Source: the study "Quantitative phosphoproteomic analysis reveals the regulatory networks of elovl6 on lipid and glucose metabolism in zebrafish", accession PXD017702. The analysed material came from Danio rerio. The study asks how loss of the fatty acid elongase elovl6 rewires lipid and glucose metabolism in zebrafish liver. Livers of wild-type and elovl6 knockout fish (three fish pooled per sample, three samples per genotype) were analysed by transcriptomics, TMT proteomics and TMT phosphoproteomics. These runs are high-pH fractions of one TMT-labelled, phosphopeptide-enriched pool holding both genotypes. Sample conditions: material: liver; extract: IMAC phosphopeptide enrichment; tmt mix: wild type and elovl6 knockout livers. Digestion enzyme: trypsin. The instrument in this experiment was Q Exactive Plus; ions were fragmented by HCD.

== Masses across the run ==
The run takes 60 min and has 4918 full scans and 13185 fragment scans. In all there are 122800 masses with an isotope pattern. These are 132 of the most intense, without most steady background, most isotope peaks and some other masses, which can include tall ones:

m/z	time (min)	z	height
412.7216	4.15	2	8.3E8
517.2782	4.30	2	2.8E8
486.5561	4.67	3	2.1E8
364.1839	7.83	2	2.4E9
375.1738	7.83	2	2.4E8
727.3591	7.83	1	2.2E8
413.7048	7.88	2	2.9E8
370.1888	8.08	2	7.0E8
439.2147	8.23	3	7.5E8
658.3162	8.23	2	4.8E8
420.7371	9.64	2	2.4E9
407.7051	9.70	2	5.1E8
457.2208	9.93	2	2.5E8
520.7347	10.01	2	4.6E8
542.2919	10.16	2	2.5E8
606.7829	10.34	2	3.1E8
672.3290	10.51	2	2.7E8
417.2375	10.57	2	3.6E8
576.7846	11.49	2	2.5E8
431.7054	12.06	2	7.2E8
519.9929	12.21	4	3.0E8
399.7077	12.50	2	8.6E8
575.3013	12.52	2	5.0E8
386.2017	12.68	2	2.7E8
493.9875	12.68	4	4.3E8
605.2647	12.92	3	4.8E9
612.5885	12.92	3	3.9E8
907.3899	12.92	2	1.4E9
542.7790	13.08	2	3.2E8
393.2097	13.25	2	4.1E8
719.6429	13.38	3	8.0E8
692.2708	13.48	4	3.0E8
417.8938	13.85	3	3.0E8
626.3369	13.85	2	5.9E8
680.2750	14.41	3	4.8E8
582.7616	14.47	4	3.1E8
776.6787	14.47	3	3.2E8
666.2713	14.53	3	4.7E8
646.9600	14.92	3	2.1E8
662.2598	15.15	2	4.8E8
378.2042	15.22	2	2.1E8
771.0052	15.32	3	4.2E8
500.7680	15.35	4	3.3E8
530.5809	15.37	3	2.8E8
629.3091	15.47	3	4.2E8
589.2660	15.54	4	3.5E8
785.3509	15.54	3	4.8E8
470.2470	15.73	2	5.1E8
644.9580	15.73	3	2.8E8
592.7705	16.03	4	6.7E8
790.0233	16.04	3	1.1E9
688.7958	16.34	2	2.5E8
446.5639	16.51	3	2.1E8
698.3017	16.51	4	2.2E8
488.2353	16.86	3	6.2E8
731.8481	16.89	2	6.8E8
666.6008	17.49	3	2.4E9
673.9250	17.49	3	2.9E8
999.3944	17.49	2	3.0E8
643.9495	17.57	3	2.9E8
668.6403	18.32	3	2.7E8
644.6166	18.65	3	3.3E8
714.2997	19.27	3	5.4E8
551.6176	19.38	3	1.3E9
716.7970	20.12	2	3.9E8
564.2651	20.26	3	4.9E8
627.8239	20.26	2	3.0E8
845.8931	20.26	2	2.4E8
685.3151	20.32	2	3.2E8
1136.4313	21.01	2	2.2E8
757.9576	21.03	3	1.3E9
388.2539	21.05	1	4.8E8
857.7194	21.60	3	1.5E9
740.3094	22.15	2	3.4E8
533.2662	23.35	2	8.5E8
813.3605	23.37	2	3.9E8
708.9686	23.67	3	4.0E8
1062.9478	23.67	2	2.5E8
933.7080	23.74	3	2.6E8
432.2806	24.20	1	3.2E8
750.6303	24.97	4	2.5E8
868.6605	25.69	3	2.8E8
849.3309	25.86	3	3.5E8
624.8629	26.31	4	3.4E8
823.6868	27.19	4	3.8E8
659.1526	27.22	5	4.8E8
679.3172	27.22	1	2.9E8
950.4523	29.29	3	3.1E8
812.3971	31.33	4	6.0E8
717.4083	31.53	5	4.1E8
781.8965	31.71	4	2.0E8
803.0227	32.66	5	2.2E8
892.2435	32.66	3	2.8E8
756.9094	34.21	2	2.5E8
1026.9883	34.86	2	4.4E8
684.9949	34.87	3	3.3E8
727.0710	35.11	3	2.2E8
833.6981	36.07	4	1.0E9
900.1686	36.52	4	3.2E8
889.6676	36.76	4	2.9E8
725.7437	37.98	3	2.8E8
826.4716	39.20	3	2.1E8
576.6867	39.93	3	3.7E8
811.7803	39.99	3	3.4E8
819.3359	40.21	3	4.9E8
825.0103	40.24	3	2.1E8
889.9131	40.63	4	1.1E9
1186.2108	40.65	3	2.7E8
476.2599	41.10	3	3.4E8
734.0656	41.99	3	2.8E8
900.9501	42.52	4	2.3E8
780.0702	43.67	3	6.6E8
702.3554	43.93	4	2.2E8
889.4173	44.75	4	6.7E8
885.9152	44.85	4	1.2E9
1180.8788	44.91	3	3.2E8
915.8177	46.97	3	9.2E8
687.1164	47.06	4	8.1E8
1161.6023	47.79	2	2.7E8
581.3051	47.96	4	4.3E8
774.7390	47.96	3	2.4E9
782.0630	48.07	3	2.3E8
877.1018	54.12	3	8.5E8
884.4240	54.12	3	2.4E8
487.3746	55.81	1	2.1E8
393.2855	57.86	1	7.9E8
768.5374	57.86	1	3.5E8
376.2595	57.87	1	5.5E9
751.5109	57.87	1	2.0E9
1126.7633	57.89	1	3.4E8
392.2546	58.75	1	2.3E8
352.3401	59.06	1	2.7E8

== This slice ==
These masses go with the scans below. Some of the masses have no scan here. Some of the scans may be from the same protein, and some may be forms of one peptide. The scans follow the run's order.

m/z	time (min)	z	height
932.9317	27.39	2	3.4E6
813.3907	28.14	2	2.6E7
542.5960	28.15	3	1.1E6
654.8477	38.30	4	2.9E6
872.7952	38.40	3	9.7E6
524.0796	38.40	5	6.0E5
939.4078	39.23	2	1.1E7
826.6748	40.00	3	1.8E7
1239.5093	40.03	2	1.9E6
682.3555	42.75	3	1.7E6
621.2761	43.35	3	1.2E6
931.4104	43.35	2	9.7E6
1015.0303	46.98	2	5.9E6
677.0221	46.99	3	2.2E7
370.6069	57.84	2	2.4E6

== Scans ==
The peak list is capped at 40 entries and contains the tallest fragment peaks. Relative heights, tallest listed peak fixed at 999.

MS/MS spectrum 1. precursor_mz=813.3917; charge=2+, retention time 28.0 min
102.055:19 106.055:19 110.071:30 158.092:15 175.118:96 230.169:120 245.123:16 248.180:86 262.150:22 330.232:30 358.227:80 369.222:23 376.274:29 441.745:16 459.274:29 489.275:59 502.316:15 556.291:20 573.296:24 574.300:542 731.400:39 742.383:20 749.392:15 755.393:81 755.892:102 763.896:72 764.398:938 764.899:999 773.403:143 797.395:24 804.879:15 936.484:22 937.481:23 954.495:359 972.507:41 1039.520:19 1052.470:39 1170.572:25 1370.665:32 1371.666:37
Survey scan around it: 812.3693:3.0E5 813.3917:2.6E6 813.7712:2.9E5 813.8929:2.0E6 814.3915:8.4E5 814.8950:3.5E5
Leading candidate: [+229.1629]-QTDPGS[+79.9663]LENLSR [firm, 99%]
From: Inositol hexakisphosphate and diphosphoinositol-pentakisphosphate kinase (ppip5k1a, A0AB32TTL5)
Peaks accounted for:
102.055 19 immonium E
106.055 19 none
110.071 30 none
158.092 15 y1-NH3+
175.118 96 y1+
230.169 120 tag ion
245.123 16 y2-NH3+
248.180 86 none
262.150 22 y2+
330.232 30 a1+
358.227 80 b1+
369.222 23 none
376.274 29 none
441.745 16 none
459.274 29 b2+
489.275 59 y4+
502.316 15 none
556.291 20 b3-H2O+
573.296 24 none
574.300 542 b3+
731.400 39 y6+
742.383 20 none
749.392 15 none
755.393 81 none
755.892 102 none
763.896 72 none
764.398 938 p-H3PO4++
764.899 999 p-H3PO4++ isotope
773.403 143 none
797.395 24 b6-H3PO4+
804.879 15 p-NH3++
936.484 22 none
937.481 23 none
954.495 359 y9-H3PO4+
972.507 41 none
1039.520 19 b8-H3PO4+
1052.470 39 y9+
1170.572 25 y11-H3PO4+
1370.665 32 none
1371.666 37 none

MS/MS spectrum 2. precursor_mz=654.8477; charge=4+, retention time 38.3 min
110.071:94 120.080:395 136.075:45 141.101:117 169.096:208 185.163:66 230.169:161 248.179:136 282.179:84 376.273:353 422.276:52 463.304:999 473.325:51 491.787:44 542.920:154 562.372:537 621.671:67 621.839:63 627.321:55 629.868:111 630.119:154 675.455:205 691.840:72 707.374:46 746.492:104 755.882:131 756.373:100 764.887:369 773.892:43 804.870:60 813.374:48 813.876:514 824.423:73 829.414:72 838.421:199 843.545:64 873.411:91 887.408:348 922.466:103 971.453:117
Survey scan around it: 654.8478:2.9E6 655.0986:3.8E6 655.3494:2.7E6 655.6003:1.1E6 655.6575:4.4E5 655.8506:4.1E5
Leading candidate: [+229.1629]-K[+229.1629]HSS[+79.9663]FQEEDFPALVSK[+229.1629] [tentative, 50%]; else [+229.1629]-K[+229.1629]HS[+79.9663]SFQEEDFPALVSK[+229.1629] [tentative, 45%]
Localization is not certain.
From: E3 ubiquitin-protein ligase ZNF598 (znf598, Q6PFK1)
Peaks accounted for (top candidate):
110.071 94 immonium H
120.080 395 immonium F
136.075 45 none
141.101 117 internal-PA-CO
169.096 208 internal-PA
185.163 66 none
230.169 161 tag ion
248.179 136 none
282.179 84 internal-PAL
376.273 353 y1+
422.276 52 y6++
463.304 999 y2+
473.325 51 none
491.787 44 none
542.920 154 b9+++
562.372 537 y3+
621.671 67 none
621.839 63 none
627.321 55 b6++
629.868 111 none
630.119 154 none
675.455 205 y4+
691.840 72 b7++
707.374 46 b8-H3PO4++
746.492 104 y5+
755.882 131 none
756.373 100 none
764.887 369 b9-H3PO4++
773.892 43 none
804.870 60 b9-H2O++
813.374 48 none
813.876 514 b9++
824.423 73 none
829.414 72 none
838.421 199 b10-H3PO4++
843.545 64 y6+
873.411 91 none
887.408 348 b10++
922.466 103 b12-H3PO4++
971.453 117 b12++

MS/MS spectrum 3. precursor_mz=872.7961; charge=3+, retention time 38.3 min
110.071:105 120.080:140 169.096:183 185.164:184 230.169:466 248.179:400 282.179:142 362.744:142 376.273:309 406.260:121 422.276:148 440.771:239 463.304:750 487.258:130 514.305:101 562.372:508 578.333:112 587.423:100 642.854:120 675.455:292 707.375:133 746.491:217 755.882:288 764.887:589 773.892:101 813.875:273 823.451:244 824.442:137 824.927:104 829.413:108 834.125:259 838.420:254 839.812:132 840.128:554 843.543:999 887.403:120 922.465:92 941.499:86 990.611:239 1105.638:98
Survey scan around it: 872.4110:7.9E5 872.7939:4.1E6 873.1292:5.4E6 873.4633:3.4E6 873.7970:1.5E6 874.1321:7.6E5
Leading candidate: [+229.1629]-K[+229.1629]HSS[+79.9663]FQEEDFPALVSK[+229.1629] [good, 95%]
From: E3 ubiquitin-protein ligase ZNF598 (znf598, Q6PFK1)
Peaks accounted for:
110.071 105 immonium H
120.080 140 immonium F
169.096 183 internal-PA
185.164 184 none
230.169 466 tag ion
248.179 400 none
282.179 142 internal-PAL
362.744 142 b2++
376.273 309 y1+
406.260 121 b3++
422.276 148 y6++
440.771 239 b4-H3PO4++
463.304 750 y2+
487.258 130 none
514.305 101 b5-H3PO4++
562.372 508 y3+
578.333 112 b6-H3PO4++
587.423 100 b1+
642.854 120 b7-H3PO4++
675.455 292 y4+
707.375 133 b8-H3PO4++
746.491 217 y5+
755.882 288 none
764.887 589 b9-H3PO4++
773.892 101 none
813.875 273 b9++
823.451 244 none
824.442 137 none
824.927 104 none
829.413 108 none
834.125 259 none
838.420 254 b10-H3PO4++
839.812 132 none
840.128 554 p-H3PO4+++
843.543 999 y6+
887.403 120 b10++
922.465 92 b12-H3PO4++
941.499 86 none
990.611 239 y7+
1105.638 98 y8+

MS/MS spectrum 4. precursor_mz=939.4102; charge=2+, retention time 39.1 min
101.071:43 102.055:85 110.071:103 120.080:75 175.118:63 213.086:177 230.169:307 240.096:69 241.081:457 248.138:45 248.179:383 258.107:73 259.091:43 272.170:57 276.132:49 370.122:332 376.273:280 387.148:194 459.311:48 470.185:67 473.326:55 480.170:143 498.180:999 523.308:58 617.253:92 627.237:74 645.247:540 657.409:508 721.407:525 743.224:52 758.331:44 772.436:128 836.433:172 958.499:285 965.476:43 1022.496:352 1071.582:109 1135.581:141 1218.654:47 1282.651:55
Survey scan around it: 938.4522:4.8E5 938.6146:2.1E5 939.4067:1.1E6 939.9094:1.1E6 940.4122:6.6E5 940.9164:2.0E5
Leading candidate: [+42.0106]-S[+79.9663]EEQFLGEDPTM[+15.9949]K[+229.1629] [firm, 99%]
From: Heterogeneous nuclear ribonucleoprotein D0 (hnrnpd, A4QP67)
Peaks accounted for:
101.071 43 immonium Q
102.055 85 immonium E
110.071 103 none
120.080 75 immonium F
175.118 63 none
213.086 177 internal-DP
230.169 307 tag ion
240.096 69 internal-EQ-H2O
241.081 457 b2-H3PO4+
248.138 45 internal-QF-CO
248.179 383 none
258.107 73 internal-EQ
259.091 43 internal-EE
272.170 57 none
276.132 49 internal-QF
370.122 332 b3-H3PO4+
376.273 280 y1+
387.148 194 internal-EEQ
459.311 48 y2-CH4SO+
470.185 67 none
473.326 55 none
480.170 143 none
498.180 999 b4-H3PO4+
523.308 58 y2+
617.253 92 none
627.237 74 none
645.247 540 b5-H3PO4+
657.409 508 y4-CH4SO+
721.407 525 y4+
743.224 52 b5+
758.331 44 b6-H3PO4+
772.436 128 y5-CH4SO+
836.433 172 y5+
958.499 285 y7-CH4SO+
965.476 43 y6+
1022.496 352 y7+
1071.582 109 y8-CH4SO+
1135.581 141 y8+
1218.654 47 y9-CH4SO+
1282.651 55 y9+

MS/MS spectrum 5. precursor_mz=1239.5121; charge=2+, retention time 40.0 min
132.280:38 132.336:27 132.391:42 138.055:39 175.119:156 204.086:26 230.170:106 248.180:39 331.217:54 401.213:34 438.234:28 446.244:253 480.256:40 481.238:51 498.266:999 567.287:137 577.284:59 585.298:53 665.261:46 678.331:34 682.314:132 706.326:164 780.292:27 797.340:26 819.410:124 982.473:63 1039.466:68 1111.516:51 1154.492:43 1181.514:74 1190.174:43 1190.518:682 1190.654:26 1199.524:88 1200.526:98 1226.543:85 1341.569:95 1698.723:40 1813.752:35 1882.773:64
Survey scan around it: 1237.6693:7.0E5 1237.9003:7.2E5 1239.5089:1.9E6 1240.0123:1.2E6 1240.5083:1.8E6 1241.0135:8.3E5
Leading candidate: [+229.1629]-TDMELYEDDLEDDS[+79.9663]PPER [firm, 99%]
From: Inositol hexakisphosphate and diphosphoinositol-pentakisphosphate kinase (ppip5k1a, A0AB32TTL5)
Peaks accounted for:
132.280 38 none
132.336 27 none
132.391 42 none
138.055 39 none
175.119 156 y1+
204.086 26 none
230.170 106 tag ion
248.180 39 none
331.217 54 b1+
401.213 34 y3+
438.234 28 none
446.244 253 b2+
480.256 40 y4-H2O+
481.238 51 y4-NH3+
498.266 999 y4+
567.287 137 y5-H3PO4+
577.284 59 b3+
585.298 53 none
665.261 46 y5+
678.331 34 a4+
682.314 132 y6-H3PO4+
706.326 164 b4+
780.292 27 y6+
797.340 26 y7-H3PO4+
819.410 124 b5+
982.473 63 b6+
1039.466 68 y9-H3PO4+
1111.516 51 b7+
1154.492 43 y10-H3PO4+
1181.514 74 none
1190.174 43 none
1190.518 682 p-H3PO4++
1190.654 26 none
1199.524 88 none
1200.526 98 none
1226.543 85 b8+
1341.569 95 b9+
1698.723 40 b12+
1813.752 35 b13+
1882.773 64 b14-H3PO4+

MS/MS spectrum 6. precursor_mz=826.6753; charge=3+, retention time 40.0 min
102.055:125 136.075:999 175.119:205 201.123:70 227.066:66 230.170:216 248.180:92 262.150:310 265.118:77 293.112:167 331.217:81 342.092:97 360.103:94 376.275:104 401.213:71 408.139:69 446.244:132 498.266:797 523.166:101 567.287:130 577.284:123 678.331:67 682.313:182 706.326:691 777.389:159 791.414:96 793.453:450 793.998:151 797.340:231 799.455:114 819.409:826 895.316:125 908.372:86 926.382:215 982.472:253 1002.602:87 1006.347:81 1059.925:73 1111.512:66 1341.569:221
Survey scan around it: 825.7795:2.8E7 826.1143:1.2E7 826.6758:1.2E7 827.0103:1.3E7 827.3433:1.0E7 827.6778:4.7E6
Same neutral mass as scan 5, in a different charge state and at about the same time. Recurring here: that scan's b4+, b5+, b6+, b7+, b9+, y1+, y3+ and y4+.
Leading candidate: [+229.1629]-TDMELYEDDLEDDS[+79.9663]PPER [firm, 99%]
From: Inositol hexakisphosphate and diphosphoinositol-pentakisphosphate kinase (ppip5k1a, A0AB32TTL5)
Peaks accounted for:
102.055 125 immonium E
136.075 999 immonium Y
175.119 205 y1+
201.123 70 none
227.066 66 none
230.170 216 tag ion
248.180 92 none
262.150 310 none
265.118 77 internal-YE-CO
293.112 167 internal-YE
331.217 81 b1+
342.092 97 internal-EDD-H2O
360.103 94 internal-EDD
376.275 104 none
401.213 71 y3+
408.139 69 internal-YED
446.244 132 b2+
498.266 797 y4+
523.166 101 internal-YEDD
567.287 130 y5-H3PO4+
577.284 123 b3+
678.331 67 a4+
682.313 182 y6-H3PO4+
706.326 691 b4+
777.389 159 none
791.414 96 a5+
793.453 450 none
793.998 151 none
797.340 231 y7-H3PO4+
799.455 114 none
819.409 826 b5+
895.316 125 y7+
908.372 86 none
926.382 215 y8-H3PO4+
982.472 253 b6+
1002.602 87 none
1006.347 81 y8-H2O+
1059.925 73 none
1111.512 66 b7+
1341.569 221 b9+

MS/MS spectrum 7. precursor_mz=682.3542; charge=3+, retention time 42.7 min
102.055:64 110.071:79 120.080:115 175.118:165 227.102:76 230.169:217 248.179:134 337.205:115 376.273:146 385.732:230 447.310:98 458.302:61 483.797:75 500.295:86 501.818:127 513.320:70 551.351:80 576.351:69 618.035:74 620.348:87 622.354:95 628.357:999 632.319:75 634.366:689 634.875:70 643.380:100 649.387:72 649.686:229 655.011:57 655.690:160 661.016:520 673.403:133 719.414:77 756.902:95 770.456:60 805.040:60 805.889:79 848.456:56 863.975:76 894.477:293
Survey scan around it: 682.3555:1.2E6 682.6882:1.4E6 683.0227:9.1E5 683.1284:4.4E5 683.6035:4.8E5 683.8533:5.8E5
Leading candidate: [+229.1629]-M[+15.9949]S[+79.9663]LPLSRSEVFGQLR [speculative, 35%]; else [+229.1629]-M[+15.9949]SLPLSRS[+79.9663]EVFGQLR [speculative, 30%]; else [+229.1629]-M[+15.9949]SLPLS[+79.9663]RSEVFGQLR [speculative, 25%]
Localization is not certain.
From: Glucose-6-phosphate 1-dehydrogenase (g6pd, A0A8M2B959)
Peaks accounted for (top candidate):
102.055 64 immonium E
110.071 79 none
120.080 115 immonium F
175.118 165 y1+
227.102 76 none
230.169 217 tag ion
248.179 134 none
337.205 115 none
376.273 146 none
385.732 230 none
447.310 98 none
458.302 61 none
483.797 75 none
500.295 86 none
501.818 127 none
513.320 70 none
551.351 80 none
576.351 69 none
618.035 74 none
620.348 87 y5+
622.354 95 none
628.357 999 none
632.319 75 none
634.366 689 none
634.875 70 none
643.380 100 none
649.387 72 none
649.686 229 p-H3PO4+++
655.011 57 none
655.690 160 none
661.016 520 p-CH4SO+++
673.403 133 none
719.414 77 y6+
756.902 95 none
770.456 60 none
805.040 60 none
805.889 79 none
848.456 56 y7+
863.975 76 none
894.477 293 none

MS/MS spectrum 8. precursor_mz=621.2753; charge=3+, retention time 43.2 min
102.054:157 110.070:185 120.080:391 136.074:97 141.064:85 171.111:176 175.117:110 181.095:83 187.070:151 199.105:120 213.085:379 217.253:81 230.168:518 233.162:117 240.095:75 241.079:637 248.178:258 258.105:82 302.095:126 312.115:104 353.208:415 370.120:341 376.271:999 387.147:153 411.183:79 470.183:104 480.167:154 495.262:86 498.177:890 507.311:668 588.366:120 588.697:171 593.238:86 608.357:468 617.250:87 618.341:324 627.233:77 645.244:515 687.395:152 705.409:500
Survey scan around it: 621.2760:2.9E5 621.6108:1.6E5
Compared with scan 4, the neutral mass is about 16.00 Da lighter. The peaks in common include that scan's y1+. Shifted by that mass: that scan's y2+ to 507.311, y4+ to 705.409.
Leading candidate: [+42.0106]-S[+79.9663]EEQFLGEDPTMK[+229.1629] [firm, 99%]
From: Heterogeneous nuclear ribonucleoprotein D0 (hnrnpd, A4QP67)
Peaks accounted for:
102.054 157 immonium E
110.070 185 none
120.080 391 immonium F
136.074 97 none
141.064 85 none
171.111 176 internal-LG
175.117 110 none
181.095 83 internal-PT-H2O
187.070 151 internal-GE
199.105 120 internal-PT
213.085 379 internal-DP
217.253 81 none
230.168 518 tag ion
233.162 117 none
240.095 75 internal-EQ-H2O
241.079 637 b2-H3PO4+
248.178 258 none
258.105 82 internal-EQ
302.095 126 internal-GED
312.115 104 none
353.208 415 y4++
370.120 341 b3-H3PO4+
376.271 999 y1+
387.147 153 internal-EEQ
411.183 79 none
470.183 104 none
480.167 154 none
495.262 86 none
498.177 890 b4-H3PO4+
507.311 668 y2+
588.366 120 none
588.697 171 none
593.238 86 none
608.357 468 y3+
617.250 87 none
618.341 324 none
627.233 77 none
645.244 515 b5-H3PO4+
687.395 152 y4-H2O+
705.409 500 y4+

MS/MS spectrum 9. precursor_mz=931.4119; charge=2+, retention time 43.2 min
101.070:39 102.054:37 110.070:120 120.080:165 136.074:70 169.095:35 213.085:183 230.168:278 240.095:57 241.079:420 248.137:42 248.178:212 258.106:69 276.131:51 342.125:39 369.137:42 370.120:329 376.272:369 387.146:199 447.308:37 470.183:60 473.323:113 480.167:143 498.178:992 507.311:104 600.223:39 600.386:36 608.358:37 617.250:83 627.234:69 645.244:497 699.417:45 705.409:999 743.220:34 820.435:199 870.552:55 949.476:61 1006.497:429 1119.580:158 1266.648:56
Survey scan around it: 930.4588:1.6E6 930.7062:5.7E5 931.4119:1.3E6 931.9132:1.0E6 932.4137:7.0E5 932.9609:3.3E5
Same neutral mass as scan 8, at another charge and at about the same time. Recurring here: that scan's y1+, y2+, y3+ and y4+.
Leading candidate: [+42.0106]-S[+79.9663]EEQFLGEDPTMK[+229.1629] [firm, 99%]
From: Heterogeneous nuclear ribonucleoprotein D0 (hnrnpd, A4QP67)
Peaks accounted for:
101.070 39 immonium Q
102.054 37 immonium E
110.070 120 none
120.080 165 immonium F
136.074 70 none
169.095 35 none
213.085 183 internal-DP
230.168 278 tag ion
240.095 57 internal-EQ-H2O
241.079 420 b2-H3PO4+
248.137 42 internal-QF-CO
248.178 212 none
258.106 69 internal-EQ
276.131 51 internal-QF
342.125 39 internal-EDP
369.137 42 internal-EEQ-H2O
370.120 329 b3-H3PO4+
376.272 369 y1+
387.146 199 internal-EEQ
447.308 37 none
470.183 60 none
473.323 113 none
480.167 143 none
498.178 992 b4-H3PO4+
507.311 104 y2+
600.223 39 none
600.386 36 none
608.358 37 y3+
617.250 83 none
627.234 69 none
645.244 497 b5-H3PO4+
699.417 45 none
705.409 999 y4+
743.220 34 b5+
820.435 199 y5+
870.552 55 none
949.476 61 y6+
1006.497 429 y7+
1119.580 158 y8+
1266.648 56 y9+

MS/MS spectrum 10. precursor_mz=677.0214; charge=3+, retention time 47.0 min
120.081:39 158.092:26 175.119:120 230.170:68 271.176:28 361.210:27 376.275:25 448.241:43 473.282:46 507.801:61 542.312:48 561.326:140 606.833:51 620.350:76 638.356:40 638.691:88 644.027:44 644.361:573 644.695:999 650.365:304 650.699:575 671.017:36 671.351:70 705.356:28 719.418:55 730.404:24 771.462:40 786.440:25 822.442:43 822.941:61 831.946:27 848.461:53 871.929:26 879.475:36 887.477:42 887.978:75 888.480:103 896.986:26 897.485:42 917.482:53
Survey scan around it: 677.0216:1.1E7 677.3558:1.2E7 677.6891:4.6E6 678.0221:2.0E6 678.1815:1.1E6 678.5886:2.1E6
Leading candidate: [+229.1629]-MSLPLSRS[+79.9663]EVFGQLR [good, 95%]
From: Glucose-6-phosphate 1-dehydrogenase (g6pd, A0A8M2B959)
Peaks accounted for:
120.081 39 immonium F
158.092 26 y1-NH3+
175.119 120 y1+
230.170 68 tag ion
271.176 28 y2-NH3+
361.210 27 b1+
376.275 25 none
448.241 43 b2+
473.282 46 y4+
507.801 61 b7++
542.312 48 b8-H3PO4++
561.326 140 b3+
606.833 51 b9-H3PO4++
620.350 76 y5+
638.356 40 none
638.691 88 none
644.027 44 none
644.361 573 p-H3PO4+++
644.695 999 p-H3PO4+++ isotope
650.365 304 none
650.699 575 none
671.017 36 p-H2O+++
671.351 70 p-NH3+++
705.356 28 b10++
719.418 55 y6+
730.404 24 none
771.462 40 b5+
786.440 25 none
822.442 43 b13-H3PO4++
822.941 61 b13-H3PO4++ isotope
831.946 27 none
848.461 53 y7+
871.929 26 none
879.475 36 none
887.477 42 none
887.978 75 none
888.480 103 none
896.986 26 none
897.485 42 none
917.482 53 y8-H3PO4+

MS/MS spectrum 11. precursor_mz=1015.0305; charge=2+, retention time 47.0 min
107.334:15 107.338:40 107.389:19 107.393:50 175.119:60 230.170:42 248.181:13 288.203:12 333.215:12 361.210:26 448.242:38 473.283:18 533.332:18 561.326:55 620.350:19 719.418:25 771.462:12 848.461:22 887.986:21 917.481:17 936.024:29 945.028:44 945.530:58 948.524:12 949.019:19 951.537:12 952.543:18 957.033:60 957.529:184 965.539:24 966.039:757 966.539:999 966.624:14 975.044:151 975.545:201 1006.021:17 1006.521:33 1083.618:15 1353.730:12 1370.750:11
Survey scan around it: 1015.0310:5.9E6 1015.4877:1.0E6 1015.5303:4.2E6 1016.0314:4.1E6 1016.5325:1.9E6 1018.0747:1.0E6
The same neutral mass as scan 10, in a different charge state and at about the same time. The peaks in common include that scan's b2+, b3+, b5+, y1+, y4+, y5+, y6+ and y7+.
Leading candidate: [+229.1629]-MSLPLSRS[+79.9663]EVFGQLR [fair, 80%]; else [+229.1629]-MSLPLS[+79.9663]RSEVFGQLR [speculative, 20%]
Localization is not certain.
From: Glucose-6-phosphate 1-dehydrogenase (g6pd, A0A8M2B959)
Peaks accounted for (top candidate):
107.334 15 none
107.338 40 none
107.389 19 none
107.393 50 none
175.119 60 y1+
230.170 42 tag ion
248.181 13 none
288.203 12 y2+
333.215 12 a1+
361.210 26 b1+
448.242 38 b2+
473.283 18 y4+
533.332 18 a3+
561.326 55 b3+
620.350 19 y5+
719.418 25 y6+
771.462 12 b5+
848.461 22 y7+
887.986 21 none
917.481 17 y8-H3PO4+
936.024 29 none
945.028 44 none
945.530 58 none
948.524 12 none
949.019 19 none
951.537 12 none
952.543 18 none
957.033 60 none
957.529 184 none
965.539 24 none
966.039 757 p-H3PO4++
966.539 999 p-H3PO4++ isotope
966.624 14 none
975.044 151 none
975.545 201 none
1006.021 17 p-H2O++
1006.521 33 p-NH3++
1083.618 15 b8-H3PO4+
1353.730 12 none
1370.750 11 y12-H3PO4+

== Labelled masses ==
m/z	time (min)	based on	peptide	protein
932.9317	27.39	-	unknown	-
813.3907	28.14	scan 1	[+229.1629]-QTDPGS[+79.9663]LENLSR	ppip5k1a
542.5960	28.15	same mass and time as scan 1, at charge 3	[+229.1629]-QTDPGS[+79.9663]LENLSR	ppip5k1a
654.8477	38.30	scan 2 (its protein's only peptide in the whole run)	[+229.1629]-K[+229.1629]HSS[+79.9663]FQEEDFPALVSK[+229.1629] (site uncertain)	znf598 (rests on one peptide)
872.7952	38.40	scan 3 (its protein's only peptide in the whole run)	[+229.1629]-K[+229.1629]HSS[+79.9663]FQEEDFPALVSK[+229.1629]	znf598 (rests on one peptide)
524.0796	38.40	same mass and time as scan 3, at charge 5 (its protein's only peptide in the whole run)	[+229.1629]-K[+229.1629]HSS[+79.9663]FQEEDFPALVSK[+229.1629]	znf598 (rests on one peptide)
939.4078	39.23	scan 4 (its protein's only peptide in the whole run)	[+42.0106]-S[+79.9663]EEQFLGEDPTM[+15.9949]K[+229.1629]	hnrnpd (rests on one peptide)
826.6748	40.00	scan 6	[+229.1629]-TDMELYEDDLEDDS[+79.9663]PPER	ppip5k1a
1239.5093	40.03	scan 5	[+229.1629]-TDMELYEDDLEDDS[+79.9663]PPER	ppip5k1a
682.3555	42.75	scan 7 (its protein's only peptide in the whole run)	[+229.1629]-M[+15.9949]S[+79.9663]LPLSRSEVFGQLR (site uncertain)	g6pd (rests on one peptide)
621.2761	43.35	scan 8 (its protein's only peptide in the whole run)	[+42.0106]-S[+79.9663]EEQFLGEDPTMK[+229.1629]	hnrnpd (rests on one peptide)
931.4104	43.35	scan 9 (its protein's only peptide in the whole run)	[+42.0106]-S[+79.9663]EEQFLGEDPTMK[+229.1629]	hnrnpd (rests on one peptide)
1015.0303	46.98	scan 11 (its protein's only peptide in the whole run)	[+229.1629]-MSLPLSRS[+79.9663]EVFGQLR (site uncertain)	g6pd (rests on one peptide)
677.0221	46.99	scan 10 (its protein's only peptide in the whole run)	[+229.1629]-MSLPLSRS[+79.9663]EVFGQLR	g6pd (rests on one peptide)
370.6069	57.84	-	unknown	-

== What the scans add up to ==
- Scans 1, 5 and 6: 2 peptides of Inositol hexakisphosphate and diphosphoinositol-pentakisphosphate kinase (ppip5k1a, A0AB32TTL5). These scans cover residues 37-54 and 934-945 of its 1405 residues.